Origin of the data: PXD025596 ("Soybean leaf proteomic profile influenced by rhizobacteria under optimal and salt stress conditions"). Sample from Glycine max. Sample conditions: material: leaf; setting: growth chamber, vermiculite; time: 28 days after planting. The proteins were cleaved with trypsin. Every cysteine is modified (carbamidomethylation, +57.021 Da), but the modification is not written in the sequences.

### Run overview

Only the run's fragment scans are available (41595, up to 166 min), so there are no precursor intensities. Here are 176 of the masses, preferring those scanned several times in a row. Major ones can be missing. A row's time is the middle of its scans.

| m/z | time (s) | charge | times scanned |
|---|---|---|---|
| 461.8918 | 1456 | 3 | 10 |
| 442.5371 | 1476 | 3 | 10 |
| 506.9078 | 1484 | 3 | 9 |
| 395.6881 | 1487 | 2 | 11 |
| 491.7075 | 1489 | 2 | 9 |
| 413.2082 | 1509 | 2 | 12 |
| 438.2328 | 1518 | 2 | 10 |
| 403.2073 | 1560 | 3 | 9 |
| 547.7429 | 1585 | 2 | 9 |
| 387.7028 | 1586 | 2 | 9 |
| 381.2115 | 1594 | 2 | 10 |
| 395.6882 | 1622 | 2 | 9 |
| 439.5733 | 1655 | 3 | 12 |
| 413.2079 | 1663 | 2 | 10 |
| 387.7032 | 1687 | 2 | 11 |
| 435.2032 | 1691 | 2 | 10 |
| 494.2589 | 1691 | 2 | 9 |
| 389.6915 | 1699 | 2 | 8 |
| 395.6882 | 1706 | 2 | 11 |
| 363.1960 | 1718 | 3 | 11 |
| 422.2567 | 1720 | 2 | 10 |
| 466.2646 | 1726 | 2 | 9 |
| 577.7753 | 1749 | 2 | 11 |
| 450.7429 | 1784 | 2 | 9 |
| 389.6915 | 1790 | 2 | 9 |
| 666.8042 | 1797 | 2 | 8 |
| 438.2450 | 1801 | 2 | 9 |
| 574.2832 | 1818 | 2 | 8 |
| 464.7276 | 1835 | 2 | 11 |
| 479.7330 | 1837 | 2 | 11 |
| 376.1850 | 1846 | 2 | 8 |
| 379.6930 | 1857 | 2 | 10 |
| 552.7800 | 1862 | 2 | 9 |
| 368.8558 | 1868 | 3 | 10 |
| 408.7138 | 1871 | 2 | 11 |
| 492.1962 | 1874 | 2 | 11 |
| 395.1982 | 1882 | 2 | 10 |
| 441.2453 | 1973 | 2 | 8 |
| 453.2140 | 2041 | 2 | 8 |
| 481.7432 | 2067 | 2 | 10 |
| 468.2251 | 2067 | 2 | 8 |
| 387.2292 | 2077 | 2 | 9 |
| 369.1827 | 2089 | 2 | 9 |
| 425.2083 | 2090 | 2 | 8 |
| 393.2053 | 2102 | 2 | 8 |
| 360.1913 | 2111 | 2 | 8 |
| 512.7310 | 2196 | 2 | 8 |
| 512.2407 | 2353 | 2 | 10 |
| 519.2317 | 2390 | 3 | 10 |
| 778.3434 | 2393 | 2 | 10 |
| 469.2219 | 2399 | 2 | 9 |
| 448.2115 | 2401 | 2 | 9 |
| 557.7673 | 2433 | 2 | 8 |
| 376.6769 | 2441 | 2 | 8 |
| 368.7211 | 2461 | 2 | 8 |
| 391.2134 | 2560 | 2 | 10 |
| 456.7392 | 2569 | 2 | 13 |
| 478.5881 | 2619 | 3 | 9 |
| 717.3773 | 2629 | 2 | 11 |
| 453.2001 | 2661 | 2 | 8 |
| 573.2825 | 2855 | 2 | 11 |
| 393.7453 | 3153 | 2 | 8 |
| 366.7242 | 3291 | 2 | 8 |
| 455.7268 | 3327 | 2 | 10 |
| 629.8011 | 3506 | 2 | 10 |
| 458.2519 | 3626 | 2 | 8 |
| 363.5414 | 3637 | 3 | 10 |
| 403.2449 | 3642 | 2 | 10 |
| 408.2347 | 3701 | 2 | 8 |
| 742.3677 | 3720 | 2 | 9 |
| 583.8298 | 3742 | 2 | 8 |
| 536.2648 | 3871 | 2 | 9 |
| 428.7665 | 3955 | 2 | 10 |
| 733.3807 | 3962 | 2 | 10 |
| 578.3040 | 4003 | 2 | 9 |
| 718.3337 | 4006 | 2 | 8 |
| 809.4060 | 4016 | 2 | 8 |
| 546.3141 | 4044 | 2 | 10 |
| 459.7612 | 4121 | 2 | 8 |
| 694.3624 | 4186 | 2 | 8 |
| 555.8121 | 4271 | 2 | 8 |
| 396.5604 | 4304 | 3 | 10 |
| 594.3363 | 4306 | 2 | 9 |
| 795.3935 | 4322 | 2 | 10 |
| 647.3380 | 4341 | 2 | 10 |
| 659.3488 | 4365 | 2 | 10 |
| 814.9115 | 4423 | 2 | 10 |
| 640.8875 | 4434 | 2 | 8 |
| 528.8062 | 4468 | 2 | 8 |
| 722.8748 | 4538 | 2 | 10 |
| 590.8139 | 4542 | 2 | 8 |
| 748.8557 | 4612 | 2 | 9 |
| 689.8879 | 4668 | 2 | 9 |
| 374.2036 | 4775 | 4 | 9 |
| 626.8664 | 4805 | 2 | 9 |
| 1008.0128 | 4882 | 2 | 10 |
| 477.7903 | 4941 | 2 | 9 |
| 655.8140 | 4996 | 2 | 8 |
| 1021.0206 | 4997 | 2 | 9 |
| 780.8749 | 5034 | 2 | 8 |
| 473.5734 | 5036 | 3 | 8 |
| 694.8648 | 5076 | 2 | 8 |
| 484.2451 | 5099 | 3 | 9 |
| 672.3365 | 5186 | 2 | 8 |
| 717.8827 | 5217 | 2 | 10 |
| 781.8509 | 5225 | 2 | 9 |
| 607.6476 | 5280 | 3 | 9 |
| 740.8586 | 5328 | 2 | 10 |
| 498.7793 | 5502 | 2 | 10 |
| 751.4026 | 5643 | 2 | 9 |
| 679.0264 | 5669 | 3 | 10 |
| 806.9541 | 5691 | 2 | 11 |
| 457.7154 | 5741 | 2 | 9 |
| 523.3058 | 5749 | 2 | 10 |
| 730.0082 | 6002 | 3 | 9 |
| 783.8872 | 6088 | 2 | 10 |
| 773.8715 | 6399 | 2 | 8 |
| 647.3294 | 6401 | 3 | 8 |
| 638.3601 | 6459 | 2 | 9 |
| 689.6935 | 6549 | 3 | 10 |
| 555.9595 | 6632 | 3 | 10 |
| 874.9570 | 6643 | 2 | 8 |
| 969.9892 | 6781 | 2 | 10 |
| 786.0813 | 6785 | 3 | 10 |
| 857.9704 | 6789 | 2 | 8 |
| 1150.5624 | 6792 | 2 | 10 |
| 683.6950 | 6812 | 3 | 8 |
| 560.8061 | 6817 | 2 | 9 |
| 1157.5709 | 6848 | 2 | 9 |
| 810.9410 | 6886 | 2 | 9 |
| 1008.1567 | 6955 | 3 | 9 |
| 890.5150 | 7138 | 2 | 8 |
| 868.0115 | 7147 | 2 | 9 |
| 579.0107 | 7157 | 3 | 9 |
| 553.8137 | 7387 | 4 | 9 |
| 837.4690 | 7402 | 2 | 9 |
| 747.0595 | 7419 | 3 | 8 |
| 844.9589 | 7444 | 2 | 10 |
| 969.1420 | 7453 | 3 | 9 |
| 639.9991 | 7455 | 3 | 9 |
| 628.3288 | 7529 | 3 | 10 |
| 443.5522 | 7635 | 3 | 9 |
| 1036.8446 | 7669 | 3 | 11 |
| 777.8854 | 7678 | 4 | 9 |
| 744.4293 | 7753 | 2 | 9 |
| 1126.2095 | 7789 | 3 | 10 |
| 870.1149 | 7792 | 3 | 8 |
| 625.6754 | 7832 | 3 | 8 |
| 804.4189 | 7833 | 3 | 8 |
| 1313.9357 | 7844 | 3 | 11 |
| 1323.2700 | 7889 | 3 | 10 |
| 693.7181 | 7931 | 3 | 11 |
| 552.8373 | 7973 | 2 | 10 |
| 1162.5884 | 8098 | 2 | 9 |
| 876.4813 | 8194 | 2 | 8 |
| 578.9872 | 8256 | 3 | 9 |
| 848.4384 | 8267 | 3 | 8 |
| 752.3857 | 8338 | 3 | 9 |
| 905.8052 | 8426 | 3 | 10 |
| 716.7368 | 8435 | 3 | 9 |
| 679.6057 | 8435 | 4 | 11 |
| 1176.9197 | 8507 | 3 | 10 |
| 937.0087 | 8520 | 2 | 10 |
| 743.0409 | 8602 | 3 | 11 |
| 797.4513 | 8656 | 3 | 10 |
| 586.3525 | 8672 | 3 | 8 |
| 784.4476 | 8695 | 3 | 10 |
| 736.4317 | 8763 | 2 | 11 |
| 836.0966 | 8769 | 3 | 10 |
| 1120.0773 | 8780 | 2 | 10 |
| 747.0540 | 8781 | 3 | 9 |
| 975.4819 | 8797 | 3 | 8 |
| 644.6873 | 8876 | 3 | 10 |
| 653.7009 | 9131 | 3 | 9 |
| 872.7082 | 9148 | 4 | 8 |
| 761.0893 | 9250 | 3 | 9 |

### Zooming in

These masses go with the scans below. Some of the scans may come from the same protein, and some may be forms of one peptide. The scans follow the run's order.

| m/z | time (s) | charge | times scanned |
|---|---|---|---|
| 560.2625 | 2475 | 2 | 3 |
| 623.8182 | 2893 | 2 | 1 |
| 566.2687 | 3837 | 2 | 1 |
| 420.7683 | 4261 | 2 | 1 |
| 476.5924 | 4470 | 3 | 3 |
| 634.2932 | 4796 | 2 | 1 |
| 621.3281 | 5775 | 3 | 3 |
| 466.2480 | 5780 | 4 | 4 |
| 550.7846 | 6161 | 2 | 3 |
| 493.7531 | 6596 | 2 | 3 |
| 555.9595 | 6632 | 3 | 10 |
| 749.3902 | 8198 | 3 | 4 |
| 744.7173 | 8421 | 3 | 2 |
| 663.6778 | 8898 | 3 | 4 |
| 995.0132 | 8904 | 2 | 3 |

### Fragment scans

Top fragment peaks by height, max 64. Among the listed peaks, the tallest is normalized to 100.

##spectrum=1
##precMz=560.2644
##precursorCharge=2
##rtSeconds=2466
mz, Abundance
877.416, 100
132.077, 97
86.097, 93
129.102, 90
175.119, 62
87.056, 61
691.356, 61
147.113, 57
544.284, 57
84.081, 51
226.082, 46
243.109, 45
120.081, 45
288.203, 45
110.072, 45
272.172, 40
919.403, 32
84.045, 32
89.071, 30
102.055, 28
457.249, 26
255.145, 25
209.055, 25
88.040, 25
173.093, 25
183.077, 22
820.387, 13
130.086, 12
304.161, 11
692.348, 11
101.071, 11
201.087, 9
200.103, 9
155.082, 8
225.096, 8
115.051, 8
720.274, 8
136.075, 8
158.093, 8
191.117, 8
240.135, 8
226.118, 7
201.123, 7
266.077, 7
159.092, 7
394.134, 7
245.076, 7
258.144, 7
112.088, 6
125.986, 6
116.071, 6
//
Putative IDs:
1) NQGEFSGQPR - 99%
Source protein: Uncharacterized protein (LOC100816288, I1JZH6)
Marked peaks: 84.045 imm. E-H2O, 87.056 a1+, 101.071 imm. Q, 102.055 imm. E, 112.088 imm. R-NH3, 120.081 imm. F, 158.093 y1-NH3+, 175.119 y1+, 225.096 b2-H2O+, 226.082 b2-NH3+, 226.118 internal QP, 243.109 b2+, 255.145 y2-NH3+, 272.172 y2+, 457.249 y4+, 544.284 y5+, 691.356 y6+, 820.387 y7+, 877.416 y8+

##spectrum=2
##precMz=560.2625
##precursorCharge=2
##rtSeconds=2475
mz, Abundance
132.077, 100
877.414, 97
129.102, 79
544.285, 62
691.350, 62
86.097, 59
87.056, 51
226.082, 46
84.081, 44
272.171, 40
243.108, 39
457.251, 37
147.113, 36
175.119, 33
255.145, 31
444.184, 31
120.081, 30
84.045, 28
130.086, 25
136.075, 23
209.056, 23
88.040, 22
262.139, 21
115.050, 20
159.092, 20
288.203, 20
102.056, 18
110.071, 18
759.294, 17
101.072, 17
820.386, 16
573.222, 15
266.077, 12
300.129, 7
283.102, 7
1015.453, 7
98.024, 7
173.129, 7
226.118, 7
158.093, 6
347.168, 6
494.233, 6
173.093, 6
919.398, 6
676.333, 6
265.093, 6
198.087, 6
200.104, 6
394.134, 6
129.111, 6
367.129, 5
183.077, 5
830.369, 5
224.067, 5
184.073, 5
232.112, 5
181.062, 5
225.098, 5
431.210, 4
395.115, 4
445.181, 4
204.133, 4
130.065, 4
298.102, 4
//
Same precursor as scan 1 and at about the same time. The peaks in common include that scan's b2+, y1+, y2+, y4+, y5+, y6+, y7+ and y8+.
Putative IDs:
1) NQGEFSGQPR - 99%
Source protein: Uncharacterized protein (LOC100816288, I1JZH6)
Marked peaks: 84.045 imm. E-H2O, 87.056 a1+, 101.072 imm. Q, 102.056 imm. E, 120.081 imm. F, 158.093 y1-NH3+, 175.119 y1+, 225.098 b2-H2O+, 226.082 b2-NH3+, 226.118 internal QP, 243.108 b2+, 255.145 y2-NH3+, 272.171 y2+, 283.102 b3-NH3+, 300.129 b3+, 457.251 y4+, 494.233 y9-H2O++, 544.285 y5+, 691.350 y6+, 820.386 y7+, 877.414 y8+

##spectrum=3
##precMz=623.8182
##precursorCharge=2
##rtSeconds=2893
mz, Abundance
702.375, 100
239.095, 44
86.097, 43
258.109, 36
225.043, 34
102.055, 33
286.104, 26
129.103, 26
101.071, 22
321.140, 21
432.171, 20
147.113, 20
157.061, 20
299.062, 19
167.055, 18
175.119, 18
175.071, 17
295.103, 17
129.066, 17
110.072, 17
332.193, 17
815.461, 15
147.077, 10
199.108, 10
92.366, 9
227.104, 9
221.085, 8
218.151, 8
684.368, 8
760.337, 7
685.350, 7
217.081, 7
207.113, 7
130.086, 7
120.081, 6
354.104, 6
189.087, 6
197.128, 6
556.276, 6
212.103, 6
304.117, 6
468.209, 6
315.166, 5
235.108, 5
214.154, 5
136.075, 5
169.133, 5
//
Putative IDs:
1) SSEQLPTTANAK - 99%
Source protein: Uncharacterized protein (LOC100816288, I1JZH6)
Marked peaks: 86.097 imm. L/I, 101.071 imm. Q, 102.055 imm. E, 129.103 y1-H2O+, 130.086 y1-NH3+, 147.077 a2+, 147.113 y1+, 157.061 b2-H2O+, 175.071 b2+, 189.087 internal SE-CO, 199.108 internal PT, 217.081 internal SE, 218.151 y2+, 258.109 internal EQ, 286.104 b3-H2O+, 304.117 b3+, 315.166 y3-NH3+, 332.193 y3+, 432.171 b4+, 556.276 internal PTTANA, 684.368 y7-H2O+, 685.350 y7-NH3+, 702.375 y7+, 815.461 y8+

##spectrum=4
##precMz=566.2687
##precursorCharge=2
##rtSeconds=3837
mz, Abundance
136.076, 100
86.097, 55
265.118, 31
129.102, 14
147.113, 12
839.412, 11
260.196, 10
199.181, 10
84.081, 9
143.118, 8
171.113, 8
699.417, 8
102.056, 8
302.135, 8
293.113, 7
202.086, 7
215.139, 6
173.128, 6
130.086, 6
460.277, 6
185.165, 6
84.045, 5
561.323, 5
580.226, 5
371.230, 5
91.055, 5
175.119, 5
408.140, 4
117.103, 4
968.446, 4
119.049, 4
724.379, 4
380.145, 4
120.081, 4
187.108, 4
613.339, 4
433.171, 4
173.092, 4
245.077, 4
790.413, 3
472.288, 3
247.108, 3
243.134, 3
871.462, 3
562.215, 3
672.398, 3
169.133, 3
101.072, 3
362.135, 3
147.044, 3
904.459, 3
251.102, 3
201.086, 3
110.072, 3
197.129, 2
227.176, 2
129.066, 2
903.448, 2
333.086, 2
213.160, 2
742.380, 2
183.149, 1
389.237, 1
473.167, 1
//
Putative IDs:
1) YEDYTAEIK - 99%
Source protein: Uncharacterized protein (LOC100816288, I1JZH6)
Marked peaks: 84.045 imm. E-H2O, 84.081 imm. K-NH3, 86.097 imm. L/I, 102.056 imm. E, 129.102 y1-H2O+, 130.086 y1-NH3+, 136.076 imm. Y, 147.113 y1+, 173.092 internal TA, 201.086 internal AE, 215.139 internal EI-CO, 243.134 internal EI, 245.077 internal ED, 260.196 y2+, 265.118 a2+, 293.113 b2+, 302.135 internal TAE, 371.230 y3-H2O+, 380.145 a3+, 389.237 y3+, 408.140 b3+, 460.277 y4+, 561.323 y5+, 724.379 y6+, 839.412 y7+

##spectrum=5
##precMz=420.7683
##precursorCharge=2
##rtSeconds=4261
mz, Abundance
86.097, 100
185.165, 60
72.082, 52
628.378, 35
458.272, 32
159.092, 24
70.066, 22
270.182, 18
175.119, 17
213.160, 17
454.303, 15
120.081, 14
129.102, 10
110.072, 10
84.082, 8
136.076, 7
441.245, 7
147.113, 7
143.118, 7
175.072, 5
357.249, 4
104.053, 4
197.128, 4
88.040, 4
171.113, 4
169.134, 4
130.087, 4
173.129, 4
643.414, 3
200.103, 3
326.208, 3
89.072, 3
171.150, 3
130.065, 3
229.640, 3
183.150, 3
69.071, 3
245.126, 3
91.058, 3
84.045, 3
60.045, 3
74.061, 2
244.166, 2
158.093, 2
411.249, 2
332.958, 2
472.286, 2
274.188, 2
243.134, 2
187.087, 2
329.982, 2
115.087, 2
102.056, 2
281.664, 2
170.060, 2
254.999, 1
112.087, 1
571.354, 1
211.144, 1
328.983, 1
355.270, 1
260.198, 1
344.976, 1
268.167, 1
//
Putative IDs:
1) VIGLPVSR - 90%
Source protein: D-ribulose kinase (LOC100779892, K7LP67)
Marked peaks: 60.045 imm. S, 70.066 imm. P, 72.082 imm. V, 86.097 imm. L/I, 112.087 imm. R-NH3, 143.118 internal IG-CO, 158.093 y1-NH3+, 169.134 internal PV-CO, 171.113 internal IG, 175.119 y1+, 183.150 internal LP-CO, 185.165 a2+, 197.128 internal PV, 211.144 internal LP, 213.160 b2+, 229.640 y4++, 245.126 y2-NH3+, 268.167 internal GLP, 270.182 b3+, 441.245 y4-NH3+, 458.272 y4+, 571.354 y5+, 628.378 y6+

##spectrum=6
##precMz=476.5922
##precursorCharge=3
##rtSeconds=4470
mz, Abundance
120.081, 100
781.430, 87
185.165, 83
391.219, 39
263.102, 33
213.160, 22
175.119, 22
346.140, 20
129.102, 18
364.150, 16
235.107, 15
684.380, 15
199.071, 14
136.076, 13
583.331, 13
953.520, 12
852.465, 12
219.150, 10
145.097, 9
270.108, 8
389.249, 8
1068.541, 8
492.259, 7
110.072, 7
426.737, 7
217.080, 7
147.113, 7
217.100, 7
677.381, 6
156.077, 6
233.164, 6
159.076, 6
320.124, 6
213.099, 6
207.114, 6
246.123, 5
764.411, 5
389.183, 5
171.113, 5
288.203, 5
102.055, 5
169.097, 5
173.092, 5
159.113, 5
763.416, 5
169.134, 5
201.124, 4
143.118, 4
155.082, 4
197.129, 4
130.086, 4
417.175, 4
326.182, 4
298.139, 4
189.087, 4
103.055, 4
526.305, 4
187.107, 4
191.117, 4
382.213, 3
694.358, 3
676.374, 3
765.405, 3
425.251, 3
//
Putative IDs:
1) IVFDTAPTGHTLR - 99%
Source protein: ArsA/GET3 Anion-transporting ATPase-like domain-containing protein (LOC100811603, I1LCZ2)
Marked peaks: 110.072 imm. H, 120.081 imm. F, 145.097 internal TA-CO, 155.082 internal TA-H2O, 159.076 internal TG, 169.097 internal AP, 173.092 internal TA, 175.119 y1+, 185.165 a2+, 189.087 internal DT-CO, 199.071 internal DT-H2O, 213.160 b2+, 217.080 internal DT, 235.107 internal FD-CO, 263.102 internal FD, 288.203 y2+, 346.140 internal FDT-H2O, 364.150 internal FDT, 382.213 y7-H2O++, 389.249 y3+, 391.219 y7++, 426.737 y8++, 526.305 y4+, 583.331 y5+, 684.380 y6+, 763.416 y7-H2O+, 764.411 y7-NH3+, 781.430 y7+, 852.465 y8+, 953.520 y9+, 1068.541 y10+

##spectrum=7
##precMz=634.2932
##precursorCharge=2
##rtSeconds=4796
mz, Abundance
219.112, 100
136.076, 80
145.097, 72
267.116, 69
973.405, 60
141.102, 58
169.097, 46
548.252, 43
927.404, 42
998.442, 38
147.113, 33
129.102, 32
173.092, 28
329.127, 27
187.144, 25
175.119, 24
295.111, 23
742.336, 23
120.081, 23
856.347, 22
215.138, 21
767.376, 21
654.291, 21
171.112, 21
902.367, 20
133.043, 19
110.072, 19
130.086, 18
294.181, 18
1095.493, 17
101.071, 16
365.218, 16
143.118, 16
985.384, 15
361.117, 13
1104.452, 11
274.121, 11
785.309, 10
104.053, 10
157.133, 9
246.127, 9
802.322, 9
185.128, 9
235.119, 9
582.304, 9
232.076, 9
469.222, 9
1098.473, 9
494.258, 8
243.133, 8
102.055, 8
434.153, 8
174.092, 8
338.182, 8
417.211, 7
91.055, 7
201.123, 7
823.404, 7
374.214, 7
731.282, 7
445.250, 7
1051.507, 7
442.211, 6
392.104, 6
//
Putative IDs:
1) TAPACLCEAFK - 99%
Source protein: Bifunctional inhibitor/plant lipid transfer protein/seed storage helical domain-containing protein (LOC100810408, I1K2Q8)
Marked peaks: 102.055 imm. E, 120.081 imm. F, 129.102 y1-H2O+, 130.086 y1-NH3+, 133.043 imm. C(cam), 145.097 a2+, 147.113 y1+, 173.092 b2+, 294.181 y2+, 329.127 internal PAC, 361.117 internal CEA, 365.218 y3+, 434.153 internal CLC, 442.211 internal PACL, 494.258 y4+, 548.252 y9++, 654.291 y5+, 731.282 internal PACLCE, 767.376 y6+, 927.404 y7+, 998.442 y8+, 1095.493 y9+
Probable co-eluting peptide: YMACCLMYR/2 at m/z 634.26, with 175.119 y1+, 295.111 b2+, 338.182 y2+, 469.222 y3+, 582.304 y4+, 742.336 y5+, 902.367 y6+, 973.405 y7+, 1104.452 y8+

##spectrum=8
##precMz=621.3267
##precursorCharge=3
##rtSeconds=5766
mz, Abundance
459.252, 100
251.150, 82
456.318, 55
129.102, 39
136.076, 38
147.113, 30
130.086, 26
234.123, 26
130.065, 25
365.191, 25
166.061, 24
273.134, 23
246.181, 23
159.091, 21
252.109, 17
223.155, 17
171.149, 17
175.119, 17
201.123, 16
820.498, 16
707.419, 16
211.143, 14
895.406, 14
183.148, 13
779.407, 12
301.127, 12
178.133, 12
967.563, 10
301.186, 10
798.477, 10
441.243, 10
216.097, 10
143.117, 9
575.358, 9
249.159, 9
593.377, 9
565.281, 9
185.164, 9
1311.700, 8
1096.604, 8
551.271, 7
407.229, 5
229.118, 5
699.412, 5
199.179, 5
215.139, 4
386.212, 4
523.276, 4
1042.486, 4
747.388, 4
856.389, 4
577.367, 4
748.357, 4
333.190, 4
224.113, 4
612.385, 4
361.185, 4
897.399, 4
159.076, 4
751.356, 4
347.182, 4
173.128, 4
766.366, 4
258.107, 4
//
Putative IDs:
1) LHNWSQEFLNHPIVK - 99%
Source protein: glutathione transferase (GSTU30, Q9FQF0)
Marked peaks: 129.102 y1-H2O+, 130.086 y1-NH3+, 147.113 y1+, 159.091 imm. W, 183.148 internal PI-CO, 211.143 internal PI, 216.097 internal SQ, 223.155 a2+, 224.113 internal HN-CO, 246.181 y2+, 251.150 b2+, 252.109 internal HN, 258.107 internal QE, 273.134 internal NW-CO, 301.127 internal NW, 347.182 b3-H2O+, 365.191 b3+, 456.318 y4+, 523.276 a4+, 551.271 b4+, 593.377 y5+, 707.419 y6+, 748.357 b6-H2O+, 766.366 b6+, 820.498 y7+, 895.406 b7+, 967.563 y8+, 1096.604 y9+, 1311.700 y11+

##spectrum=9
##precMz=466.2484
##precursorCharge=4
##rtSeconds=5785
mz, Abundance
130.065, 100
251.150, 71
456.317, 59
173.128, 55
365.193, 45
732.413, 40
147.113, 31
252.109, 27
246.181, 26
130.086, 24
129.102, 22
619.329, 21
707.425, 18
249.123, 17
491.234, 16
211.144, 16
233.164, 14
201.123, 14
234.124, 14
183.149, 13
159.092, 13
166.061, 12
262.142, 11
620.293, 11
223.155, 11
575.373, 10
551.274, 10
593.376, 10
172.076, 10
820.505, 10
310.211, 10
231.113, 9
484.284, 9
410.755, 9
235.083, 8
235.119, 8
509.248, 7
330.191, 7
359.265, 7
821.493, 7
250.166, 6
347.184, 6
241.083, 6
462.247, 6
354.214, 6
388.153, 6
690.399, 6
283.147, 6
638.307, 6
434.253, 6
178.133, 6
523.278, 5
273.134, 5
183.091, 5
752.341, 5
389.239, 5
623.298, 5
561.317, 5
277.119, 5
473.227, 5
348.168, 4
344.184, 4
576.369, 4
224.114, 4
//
The same neutral mass as scan 8, at another charge and at about the same time. Recurring here: scan 8's b3+, b4+, y1+, y2+, y4+, y5+, y6+ and y7+.
Putative IDs:
1) LHNWSQEFLNHPIVK - 99%
Source protein: glutathione transferase (GSTU30, Q9FQF0)
Marked peaks: 129.102 y1-H2O+, 130.086 y1-NH3+, 147.113 y1+, 159.092 imm. W, 183.149 internal PI-CO, 211.144 internal PI, 223.155 a2+, 224.114 internal HN-CO, 235.119 internal HP, 246.181 y2+, 249.123 internal EF-CO, 251.150 b2+, 252.109 internal HN, 277.119 internal EF, 310.211 internal PIV, 347.184 b3-H2O+, 348.168 b3-NH3+, 354.214 y6++, 359.265 y3+, 365.193 b3+, 410.755 y7++, 456.317 y4+, 462.247 internal LNHP, 484.284 y8++, 523.278 a4+, 551.274 b4+, 593.376 y5+, 620.293 b5-H2O+, 638.307 b5+, 690.399 y6-NH3+, 707.425 y6+, 820.505 y7+

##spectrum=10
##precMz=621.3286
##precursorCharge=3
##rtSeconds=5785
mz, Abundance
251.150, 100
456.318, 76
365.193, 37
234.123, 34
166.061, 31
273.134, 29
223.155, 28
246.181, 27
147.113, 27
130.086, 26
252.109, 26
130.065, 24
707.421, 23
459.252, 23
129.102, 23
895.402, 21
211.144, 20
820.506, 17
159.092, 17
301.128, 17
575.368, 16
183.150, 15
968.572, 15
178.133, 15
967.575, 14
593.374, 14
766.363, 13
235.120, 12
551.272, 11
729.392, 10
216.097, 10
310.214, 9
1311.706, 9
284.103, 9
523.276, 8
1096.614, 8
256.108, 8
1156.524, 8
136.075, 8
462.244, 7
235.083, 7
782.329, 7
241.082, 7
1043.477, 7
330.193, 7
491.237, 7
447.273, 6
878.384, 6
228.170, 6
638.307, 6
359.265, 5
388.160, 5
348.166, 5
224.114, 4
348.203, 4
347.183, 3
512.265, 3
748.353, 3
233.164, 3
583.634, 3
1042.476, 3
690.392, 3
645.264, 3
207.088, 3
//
The same neutral mass as scan 9, in a different charge state and at about the same time. Recurring here: that scan's b5+, y1+, y2+, y3+, y4+, y5+, y6+ and y7+.
Putative IDs:
1) LHNWSQEFLNHPIVK - 99%
Source protein: glutathione transferase (GSTU30, Q9FQF0)
Marked peaks: 129.102 y1-H2O+, 130.086 y1-NH3+, 147.113 y1+, 159.092 imm. W, 183.150 internal PI-CO, 211.144 internal PI, 216.097 internal SQ, 223.155 a2+, 224.114 internal HN-CO, 228.170 y2-H2O+, 235.120 internal HP, 246.181 y2+, 251.150 b2+, 252.109 internal HN, 273.134 internal NW-CO, 301.128 internal NW, 310.214 internal PIV, 347.183 b3-H2O+, 348.166 b3-NH3+, 348.203 internal HPI, 359.265 y3+, 365.193 b3+, 388.160 internal NWS, 447.273 internal HPIV, 456.318 y4+, 462.244 internal LNHP, 512.265 internal FLNH, 523.276 a4+, 551.272 b4+, 583.634 y14+++, 593.374 y5+, 638.307 b5+, 690.392 y6-NH3+, 707.421 y6+, 748.353 b6-H2O+, 766.363 b6+, 820.506 y7+, 878.384 b7-NH3+, 895.402 b7+, 967.575 y8+, 968.572 y8+ iso1, 1042.476 b8+, 1096.614 y9+, 1311.706 y11+

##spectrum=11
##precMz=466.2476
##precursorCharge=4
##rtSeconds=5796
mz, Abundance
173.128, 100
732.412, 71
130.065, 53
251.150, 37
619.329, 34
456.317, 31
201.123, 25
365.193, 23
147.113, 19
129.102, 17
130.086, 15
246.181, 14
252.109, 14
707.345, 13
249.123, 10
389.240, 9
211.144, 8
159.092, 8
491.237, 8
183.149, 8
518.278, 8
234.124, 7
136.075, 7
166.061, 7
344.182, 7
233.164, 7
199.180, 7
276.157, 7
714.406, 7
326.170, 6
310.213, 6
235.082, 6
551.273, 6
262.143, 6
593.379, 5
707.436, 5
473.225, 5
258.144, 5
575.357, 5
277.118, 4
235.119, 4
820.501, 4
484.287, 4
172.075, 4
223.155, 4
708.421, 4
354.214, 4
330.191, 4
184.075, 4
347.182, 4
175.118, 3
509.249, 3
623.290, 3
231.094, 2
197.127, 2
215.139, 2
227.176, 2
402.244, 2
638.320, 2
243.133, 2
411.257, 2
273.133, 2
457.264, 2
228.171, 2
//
The same neutral mass as scan 10, in a different charge state and at about the same time. The peaks in common include scan 10's b2+, b3+, b4+, y1+, y2+, y4+, y5+ and y7+.
Putative IDs:
1) LHNWSQEFLNHPIVK - 99%
Source protein: glutathione transferase (GSTU30, Q9FQF0)
Marked peaks: 129.102 y1-H2O+, 130.086 y1-NH3+, 147.113 y1+, 159.092 imm. W, 223.155 a2+, 228.171 y2-H2O+, 246.181 y2+, 251.150 b2+, 310.213 internal PIV, 347.182 b3-H2O+, 354.214 y6++, 365.193 b3+, 402.244 y7-NH3++, 456.317 y4+, 484.287 y8++, 551.273 b4+, 593.379 y5+, 820.501 y7+

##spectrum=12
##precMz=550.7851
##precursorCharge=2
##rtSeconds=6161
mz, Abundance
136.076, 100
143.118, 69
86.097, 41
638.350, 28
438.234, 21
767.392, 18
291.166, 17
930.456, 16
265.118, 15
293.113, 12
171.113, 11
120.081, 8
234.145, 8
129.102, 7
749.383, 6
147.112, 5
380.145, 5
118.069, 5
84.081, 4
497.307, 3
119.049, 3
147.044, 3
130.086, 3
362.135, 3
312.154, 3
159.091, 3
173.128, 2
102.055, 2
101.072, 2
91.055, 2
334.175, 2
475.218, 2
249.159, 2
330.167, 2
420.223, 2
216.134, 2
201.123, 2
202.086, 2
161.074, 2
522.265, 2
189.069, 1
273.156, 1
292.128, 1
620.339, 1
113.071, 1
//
Putative IDs:
1) GLYESLFGSK - 99%
Source protein: glutathione transferase (GSTU30, Q9FQF0)
Marked peaks: 84.081 imm. K-NH3, 86.097 imm. L/I, 102.055 imm. E, 120.081 imm. F, 129.102 y1-H2O+, 130.086 y1-NH3+, 136.076 imm. Y, 143.118 a2+, 147.112 y1+, 171.113 b2+, 173.128 internal SL-CO, 201.123 internal SL, 216.134 y2-H2O+, 234.145 y2+, 265.118 internal YE-CO, 273.156 y3-H2O+, 291.166 y3+, 292.128 internal FGS, 293.113 internal YE, 312.154 internal ESL-H2O, 330.167 internal ESL, 334.175 b3+, 362.135 internal YES-H2O, 380.145 internal YES, 420.223 y4-H2O+, 438.234 y4+, 620.339 y6-H2O+, 638.350 y6+, 749.383 y7-H2O+, 767.392 y7+, 930.456 y8+

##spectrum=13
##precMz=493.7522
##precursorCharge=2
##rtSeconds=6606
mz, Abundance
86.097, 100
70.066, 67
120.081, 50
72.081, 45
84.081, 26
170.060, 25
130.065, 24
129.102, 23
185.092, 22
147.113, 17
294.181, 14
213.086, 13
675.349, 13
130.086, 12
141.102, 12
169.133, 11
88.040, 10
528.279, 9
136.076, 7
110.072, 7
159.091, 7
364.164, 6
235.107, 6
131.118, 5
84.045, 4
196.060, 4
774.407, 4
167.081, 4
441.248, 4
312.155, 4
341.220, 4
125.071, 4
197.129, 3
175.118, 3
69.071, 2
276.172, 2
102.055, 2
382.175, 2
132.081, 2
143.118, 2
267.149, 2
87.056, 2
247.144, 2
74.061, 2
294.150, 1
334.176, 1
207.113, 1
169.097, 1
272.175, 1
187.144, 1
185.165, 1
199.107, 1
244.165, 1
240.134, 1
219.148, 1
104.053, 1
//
Putative IDs:
1) DPVFSFFK - 99%
Source protein: glutathione transferase (GSTU30, Q9FQF0)
Marked peaks: 70.066 imm. P, 72.081 imm. V, 84.081 imm. K-NH3, 88.040 a1+, 120.081 imm. F, 129.102 y1-H2O+, 130.086 y1-NH3+, 147.113 y1+, 169.133 internal PV-CO, 185.092 a2+, 197.129 internal PV, 207.113 internal FS-CO, 213.086 b2+, 219.148 internal VF-CO, 235.107 internal FS, 247.144 internal VF, 276.172 y2-H2O+, 294.181 y2+, 312.155 b3+, 334.176 internal VFS, 364.164 internal FSF-H2O, 382.175 internal FSF, 441.248 y3+, 528.279 y4+, 675.349 y5+

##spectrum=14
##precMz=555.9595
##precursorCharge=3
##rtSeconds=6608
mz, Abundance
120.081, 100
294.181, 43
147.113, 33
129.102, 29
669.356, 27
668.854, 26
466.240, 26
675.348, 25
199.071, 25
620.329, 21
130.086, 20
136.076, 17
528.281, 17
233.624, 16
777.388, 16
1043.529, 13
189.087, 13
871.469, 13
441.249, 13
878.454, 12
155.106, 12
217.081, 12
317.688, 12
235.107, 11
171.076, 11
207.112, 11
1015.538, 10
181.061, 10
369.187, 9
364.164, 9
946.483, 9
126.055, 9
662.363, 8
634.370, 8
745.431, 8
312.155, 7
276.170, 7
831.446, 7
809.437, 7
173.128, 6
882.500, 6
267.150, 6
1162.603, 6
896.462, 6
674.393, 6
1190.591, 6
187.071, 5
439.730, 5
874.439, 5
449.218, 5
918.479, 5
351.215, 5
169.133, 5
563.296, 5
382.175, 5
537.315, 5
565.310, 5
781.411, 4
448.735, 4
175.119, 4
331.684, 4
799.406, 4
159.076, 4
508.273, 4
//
Against scan 13, the neutral mass is about 679.37 Da heavier. Shared peaks include that scan's y1+, y2+, y3+, y4+ and y5+.
Putative IDs:
1) ESLPPRDPVFSFFK - 99%
Source protein: glutathione transferase (GSTU30, Q9FQF0)
Marked peaks: 120.081 imm. F, 129.102 y1-H2O+, 130.086 y1-NH3+, 147.113 y1+, 189.087 a2+, 199.071 b2-H2O+, 207.112 internal FS-CO, 217.081 b2+, 235.107 internal FS, 276.170 y2-H2O+, 294.181 y2+, 312.155 b3-H2O+, 331.684 b6-H2O++, 351.215 internal PPR, 364.164 internal FSF-H2O, 369.187 internal PRD, 382.175 internal FSF, 441.249 y3+, 466.240 internal PPRD, 528.281 y4+, 563.296 internal PPRDP, 565.310 internal PRDPV, 620.329 y10++, 662.363 b6-H2O+, 668.854 y11++, 669.356 y11++ iso1, 675.348 y5+, 777.388 b7-H2O+, 871.469 y7+, 874.439 b8-H2O+

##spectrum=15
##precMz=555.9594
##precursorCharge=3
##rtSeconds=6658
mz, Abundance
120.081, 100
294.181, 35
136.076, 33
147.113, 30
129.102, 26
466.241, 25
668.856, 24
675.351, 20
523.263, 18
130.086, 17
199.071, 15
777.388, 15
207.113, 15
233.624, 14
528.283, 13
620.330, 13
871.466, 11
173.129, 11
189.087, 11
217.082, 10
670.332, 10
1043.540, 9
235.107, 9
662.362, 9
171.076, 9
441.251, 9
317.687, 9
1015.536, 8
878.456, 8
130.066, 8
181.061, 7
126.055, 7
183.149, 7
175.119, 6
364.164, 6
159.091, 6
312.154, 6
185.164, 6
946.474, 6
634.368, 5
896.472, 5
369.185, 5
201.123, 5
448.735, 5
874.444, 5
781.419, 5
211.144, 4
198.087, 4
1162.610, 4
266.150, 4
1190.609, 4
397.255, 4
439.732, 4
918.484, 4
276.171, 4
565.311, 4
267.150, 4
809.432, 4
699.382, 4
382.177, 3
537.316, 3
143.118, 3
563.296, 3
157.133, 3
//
The same precursor as scan 14. Shared peaks include that scan's y1+, y2+, y3+, y4+, y5+, y7+, y10++ and y11++.
Putative IDs:
1) ESLPPRDPVFSFFK - 99%
Source protein: glutathione transferase (GSTU30, Q9FQF0)
Marked peaks: 120.081 imm. F, 129.102 y1-H2O+, 130.086 y1-NH3+, 147.113 y1+, 173.129 internal SL-CO, 183.149 internal LP-CO, 189.087 a2+, 199.071 b2-H2O+, 201.123 internal SL, 207.113 internal FS-CO, 211.144 internal LP, 217.082 b2+, 235.107 internal FS, 276.171 y2-H2O+, 294.181 y2+, 312.154 b3-H2O+, 364.164 internal FSF-H2O, 369.185 internal PRD, 382.177 internal FSF, 441.251 y3+, 466.241 internal PPRD, 528.283 y4+, 563.296 internal PPRDP, 565.311 internal PRDPV, 620.330 y10++, 662.362 b6-H2O+, 668.856 y11++, 675.351 y5+, 777.388 b7-H2O+, 871.466 y7+, 874.444 b8-H2O+

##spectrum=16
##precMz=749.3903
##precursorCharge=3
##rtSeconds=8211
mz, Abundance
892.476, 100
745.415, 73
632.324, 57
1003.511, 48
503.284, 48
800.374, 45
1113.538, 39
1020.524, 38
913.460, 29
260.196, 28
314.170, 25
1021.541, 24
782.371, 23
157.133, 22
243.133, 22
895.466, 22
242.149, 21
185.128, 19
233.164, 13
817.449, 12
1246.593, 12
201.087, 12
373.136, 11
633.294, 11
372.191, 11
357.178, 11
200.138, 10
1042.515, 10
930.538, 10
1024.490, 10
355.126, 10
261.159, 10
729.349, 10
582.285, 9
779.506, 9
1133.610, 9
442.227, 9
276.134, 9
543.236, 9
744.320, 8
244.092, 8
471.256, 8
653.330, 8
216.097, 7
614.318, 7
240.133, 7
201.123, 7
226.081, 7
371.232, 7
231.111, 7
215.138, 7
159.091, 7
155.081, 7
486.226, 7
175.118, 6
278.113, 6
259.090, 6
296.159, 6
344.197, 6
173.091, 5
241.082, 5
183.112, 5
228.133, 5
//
Putative IDs:
1) EKNVEEAIEALQFLENEIK - 99%
Source protein: glutathione transferase (GSTU30, Q9FQF0)
Marked peaks: 157.133 internal AI-CO, 173.091 internal EA-CO, 185.128 internal AI, 201.087 internal EA, 215.138 internal IE-CO, 216.097 internal EN-CO, 226.081 internal EN-H2O, 233.164 internal FL-CO, 240.133 b2-H2O+, 241.082 internal EE-H2O, 242.149 internal LQ, 243.133 internal IE, 244.092 internal EN, 259.090 internal EE, 260.196 y2+, 261.159 internal FL, 276.134 internal QF, 296.159 internal EAI-H2O, 314.170 internal EAI, 344.197 a3+, 355.126 internal ENE-H2O, 357.178 internal LEN, 371.232 y3-H2O+, 372.191 b3+, 373.136 internal ENE, 442.227 internal EALQ, 471.256 b4+, 503.284 y4+, 582.285 b5-H2O+, 614.318 y5-H2O+, 632.324 y5+, 729.349 b6+, 745.415 y6+, 782.371 b7-H2O+, 800.374 b7+, 892.476 y7+, 895.466 b8-H2O+, 913.460 b8+, 1003.511 y8-NH3+, 1020.524 y8+, 1024.490 b9-H2O+, 1042.515 b9+, 1113.538 b10+, 1133.610 y9+

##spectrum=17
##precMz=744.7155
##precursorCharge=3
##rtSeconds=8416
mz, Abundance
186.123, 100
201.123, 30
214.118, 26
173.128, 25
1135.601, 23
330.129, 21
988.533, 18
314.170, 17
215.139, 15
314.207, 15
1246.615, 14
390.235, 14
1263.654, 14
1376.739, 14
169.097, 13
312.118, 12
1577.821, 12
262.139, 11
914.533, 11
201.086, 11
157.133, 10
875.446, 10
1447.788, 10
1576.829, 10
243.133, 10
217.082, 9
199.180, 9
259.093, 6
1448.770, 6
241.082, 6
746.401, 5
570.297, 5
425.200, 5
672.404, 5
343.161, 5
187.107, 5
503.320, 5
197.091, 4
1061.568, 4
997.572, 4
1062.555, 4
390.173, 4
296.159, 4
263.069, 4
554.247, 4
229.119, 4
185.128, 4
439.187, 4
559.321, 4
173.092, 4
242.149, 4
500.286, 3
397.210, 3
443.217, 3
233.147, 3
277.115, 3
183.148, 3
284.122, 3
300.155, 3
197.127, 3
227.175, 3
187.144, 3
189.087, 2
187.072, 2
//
Putative IDs:
1) NVEEAIEALQFLENEIKDK - 99%
Source protein: glutathione transferase (GSTU30, Q9FQF0)
Marked peaks: 157.133 internal AI-CO, 173.092 internal EA-CO, 185.128 internal AI, 186.123 a2+, 187.107 y3-NH3++, 197.091 b2-NH3+, 201.086 internal EA, 201.123 internal VE-CO, 214.118 b2+, 215.139 internal IE-CO, 229.119 internal VE, 241.082 internal EE-H2O, 242.149 internal LQ, 243.133 internal IE, 259.093 internal EE, 262.139 y2+, 296.159 internal EAI-H2O, 312.118 internal EEA-H2O, 314.170 internal EAI, 330.129 internal EEA, 343.161 b3+, 390.235 y3+, 503.320 y4+, 746.401 y6+, 875.446 y7+, 988.533 y8+, 1135.601 y9+, 1246.615 y10-NH3+, 1263.654 y10+, 1376.739 y11+, 1447.788 y12+, 1576.829 y13+, 1577.821 y13+ iso1

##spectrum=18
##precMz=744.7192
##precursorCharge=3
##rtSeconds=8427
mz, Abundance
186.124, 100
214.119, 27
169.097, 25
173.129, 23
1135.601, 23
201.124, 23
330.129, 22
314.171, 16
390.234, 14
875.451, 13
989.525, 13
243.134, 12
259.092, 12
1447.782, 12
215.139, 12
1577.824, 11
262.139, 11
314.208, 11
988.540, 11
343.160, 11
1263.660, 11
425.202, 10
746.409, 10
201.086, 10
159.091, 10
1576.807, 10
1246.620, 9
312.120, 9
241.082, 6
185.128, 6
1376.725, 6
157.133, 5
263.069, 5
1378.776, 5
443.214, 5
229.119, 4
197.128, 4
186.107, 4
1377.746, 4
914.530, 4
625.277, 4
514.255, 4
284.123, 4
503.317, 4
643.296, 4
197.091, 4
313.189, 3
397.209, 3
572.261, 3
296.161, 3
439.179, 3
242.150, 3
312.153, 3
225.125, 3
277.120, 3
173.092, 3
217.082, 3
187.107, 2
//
The same precursor as scan 17 and at about the same time. The peaks in common include that scan's y6+, y7+, y8+, y9+, y10+, y11+, y12+ and y13+.
Putative IDs:
1) NVEEAIEALQFLENEIKDK - 99%
Source protein: glutathione transferase (GSTU30, Q9FQF0)
Marked peaks: 157.133 internal AI-CO, 173.092 internal EA-CO, 185.128 internal AI, 186.124 a2+, 187.107 y3-NH3++, 197.091 b2-NH3+, 201.086 internal EA, 201.124 internal VE-CO, 214.119 b2+, 215.139 internal IE-CO, 225.125 internal IE-H2O, 229.119 internal VE, 241.082 internal EE-H2O, 242.150 internal LQ, 243.134 internal IE, 259.092 internal EE, 262.139 y2+, 296.161 internal EAI-H2O, 312.120 internal EEA-H2O, 313.189 internal ALQ, 314.171 internal EAI, 330.129 internal EEA, 343.160 b3+, 390.234 y3+, 443.214 internal EEAI, 503.317 y4+, 746.409 y6+, 875.451 y7+, 988.540 y8+, 1135.601 y9+, 1246.620 y10-NH3+, 1263.660 y10+, 1376.725 y11+, 1447.782 y12+, 1576.807 y13+, 1577.824 y13+ iso1

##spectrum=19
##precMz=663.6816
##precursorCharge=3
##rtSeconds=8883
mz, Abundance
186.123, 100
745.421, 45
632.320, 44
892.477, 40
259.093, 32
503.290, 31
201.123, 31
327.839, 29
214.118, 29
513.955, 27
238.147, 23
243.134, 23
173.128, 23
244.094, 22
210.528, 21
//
Against scan 17, this peptide measures about 243.10 Da lighter. Shared peaks include that scan's b2+. Moved by the same mass: scan 17's y6+ to 503.290 (y4+ here), y8+ to 745.421 (y6+ here).
Putative IDs:
1) NVEEAIEALQFLENEIK - 90%
Source protein: glutathione transferase (GSTU30, Q9FQF0)
Marked peaks: 186.123 a2+, 214.118 b2+, 243.134 internal IE, 244.094 internal EN, 259.093 internal EE, 503.290 y4+, 632.320 y5+, 745.421 y6+, 892.477 y7+

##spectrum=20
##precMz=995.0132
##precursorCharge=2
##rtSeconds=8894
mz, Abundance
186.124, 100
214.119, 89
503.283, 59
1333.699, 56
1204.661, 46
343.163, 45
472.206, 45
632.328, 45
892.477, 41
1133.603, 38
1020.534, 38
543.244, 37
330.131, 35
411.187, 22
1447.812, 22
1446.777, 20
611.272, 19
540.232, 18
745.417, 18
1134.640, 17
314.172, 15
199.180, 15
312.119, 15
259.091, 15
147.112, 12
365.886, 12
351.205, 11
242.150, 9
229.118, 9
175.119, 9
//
Same neutral mass as scan 19, at another charge and at about the same time. Recurring here: scan 19's b2+, y4+, y5+, y6+ and y7+.
Putative IDs:
1) NVEEAIEALQFLENEIK - 99%
Source protein: glutathione transferase (GSTU30, Q9FQF0)
Marked peaks: 147.112 y1+, 186.124 a2+, 214.119 b2+, 229.118 internal VE, 242.150 internal LQ, 259.091 internal EE, 312.119 internal EEA-H2O, 314.172 internal EAI, 330.131 internal EEA, 343.163 b3+, 472.206 b4+, 503.283 y4+, 543.244 b5+, 632.328 y5+, 745.417 y6+, 892.477 y7+, 1020.534 y8+, 1133.603 y9+, 1204.661 y10+, 1333.699 y11+, 1446.777 y12+

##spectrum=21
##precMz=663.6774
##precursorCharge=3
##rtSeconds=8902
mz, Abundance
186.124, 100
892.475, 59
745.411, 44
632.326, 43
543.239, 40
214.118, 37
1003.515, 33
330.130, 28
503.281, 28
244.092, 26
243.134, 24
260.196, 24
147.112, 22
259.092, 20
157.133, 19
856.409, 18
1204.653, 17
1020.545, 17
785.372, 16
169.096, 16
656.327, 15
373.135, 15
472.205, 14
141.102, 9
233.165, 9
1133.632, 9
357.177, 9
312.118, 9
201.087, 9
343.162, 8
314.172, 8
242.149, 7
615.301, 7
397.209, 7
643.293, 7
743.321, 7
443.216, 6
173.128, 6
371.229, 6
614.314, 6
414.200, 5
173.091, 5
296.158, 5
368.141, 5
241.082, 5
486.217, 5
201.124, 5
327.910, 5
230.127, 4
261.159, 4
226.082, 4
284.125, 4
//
Same neutral mass as scan 20, at another charge and at about the same time. Recurring here: that scan's b5+, y1+, y4+, y5+, y6+, y7+, y8+ and y10+.
Putative IDs:
1) NVEEAIEALQFLENEIK - 99%
Source protein: glutathione transferase (GSTU30, Q9FQF0)
Marked peaks: 147.112 y1+, 173.091 internal EA-CO, 186.124 a2+, 201.087 internal EA, 214.118 b2+, 226.082 internal EN-H2O, 233.165 internal FL-CO, 241.082 internal EE-H2O, 242.149 internal LQ, 243.134 internal IE, 244.092 internal EN, 259.092 internal EE, 260.196 y2+, 261.159 internal FL, 312.118 internal EEA-H2O, 314.172 internal EAI, 330.130 internal EEA, 343.162 b3+, 357.177 internal LEN, 371.229 y3-H2O+, 373.135 internal ENE, 443.216 internal EEAI, 472.205 b4+, 486.217 internal LENE, 503.281 y4+, 543.239 b5+, 614.314 y5-H2O+, 615.301 y5-NH3+, 632.326 y5+, 656.327 b6+, 745.411 y6+, 785.372 b7+, 856.409 b8+, 892.475 y7+, 1003.515 y8-NH3+, 1020.545 y8+, 1133.632 y9+, 1204.653 y10+

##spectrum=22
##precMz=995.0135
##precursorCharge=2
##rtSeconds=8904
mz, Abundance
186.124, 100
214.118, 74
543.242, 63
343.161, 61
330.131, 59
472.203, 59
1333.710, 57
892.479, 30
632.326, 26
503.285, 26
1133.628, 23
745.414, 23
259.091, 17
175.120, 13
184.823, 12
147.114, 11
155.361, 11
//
The same precursor as scan 20 and at about the same time. Recurring here: that scan's b4+, b5+, y1+, y4+, y5+, y6+, y7+ and y11+.
Putative IDs:
1) NVEEAIEALQFLENEIK - 99%
Source protein: glutathione transferase (GSTU30, Q9FQF0)
Marked peaks: 147.114 y1+, 186.124 a2+, 214.118 b2+, 259.091 internal EE, 330.131 internal EEA, 343.161 b3+, 472.203 b4+, 503.285 y4+, 543.242 b5+, 632.326 y5+, 745.414 y6+, 892.479 y7+, 1133.628 y9+, 1333.710 y11+

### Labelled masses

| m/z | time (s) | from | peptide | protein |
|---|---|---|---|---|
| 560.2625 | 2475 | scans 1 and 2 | NQGEFSGQPR | Uncharacterized protein (I1JZH6) |
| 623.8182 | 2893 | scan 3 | SSEQLPTTANAK | Uncharacterized protein (I1JZH6) |
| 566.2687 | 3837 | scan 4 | YEDYTAEIK | Uncharacterized protein (I1JZH6) |
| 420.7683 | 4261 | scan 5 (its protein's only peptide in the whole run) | VIGLPVSR | D-ribulose kinase (K7LP67) (rests on one peptide) |
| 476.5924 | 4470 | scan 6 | IVFDTAPTGHTLR | ArsA/GET3 Anion-transporting ATPase-like domain-containing protein (I1LCZ2) |
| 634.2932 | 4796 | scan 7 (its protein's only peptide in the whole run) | TAPACLCEAFK | Bifunctional inhibitor/plant lipid transfer protein/seed storage helical domain-containing protein (I1K2Q8) (rests on one peptide) |
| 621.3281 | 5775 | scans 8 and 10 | LHNWSQEFLNHPIVK | GSTU30 |
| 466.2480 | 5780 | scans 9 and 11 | LHNWSQEFLNHPIVK | GSTU30 |
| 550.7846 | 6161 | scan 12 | GLYESLFGSK | GSTU30 |
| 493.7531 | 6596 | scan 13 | DPVFSFFK | GSTU30 |
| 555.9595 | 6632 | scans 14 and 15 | ESLPPRDPVFSFFK | GSTU30 |
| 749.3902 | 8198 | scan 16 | EKNVEEAIEALQFLENEIK | GSTU30 |
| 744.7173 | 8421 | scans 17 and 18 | NVEEAIEALQFLENEIKDK | GSTU30 |
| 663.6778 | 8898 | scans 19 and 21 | NVEEAIEALQFLENEIK | GSTU30 |
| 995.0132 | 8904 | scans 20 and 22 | NVEEAIEALQFLENEIK | GSTU30 |

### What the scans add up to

- Scans 1, 2, 3 and 4: 3 peptides of Uncharacterized protein (LOC100816288, I1JZH6). These scans cover residues 73-81, 265-276 and 422-431 of its 462 residues.
- Scans 8, 9, 10, 11, 12, 13, 14, 15, 16, 17, 18, 19, 20, 21 and 22: 7 peptides of glutathione transferase (GSTU30, Q9FQF0). These scans cover residues 125-145 and 187-225 of its 225 residues.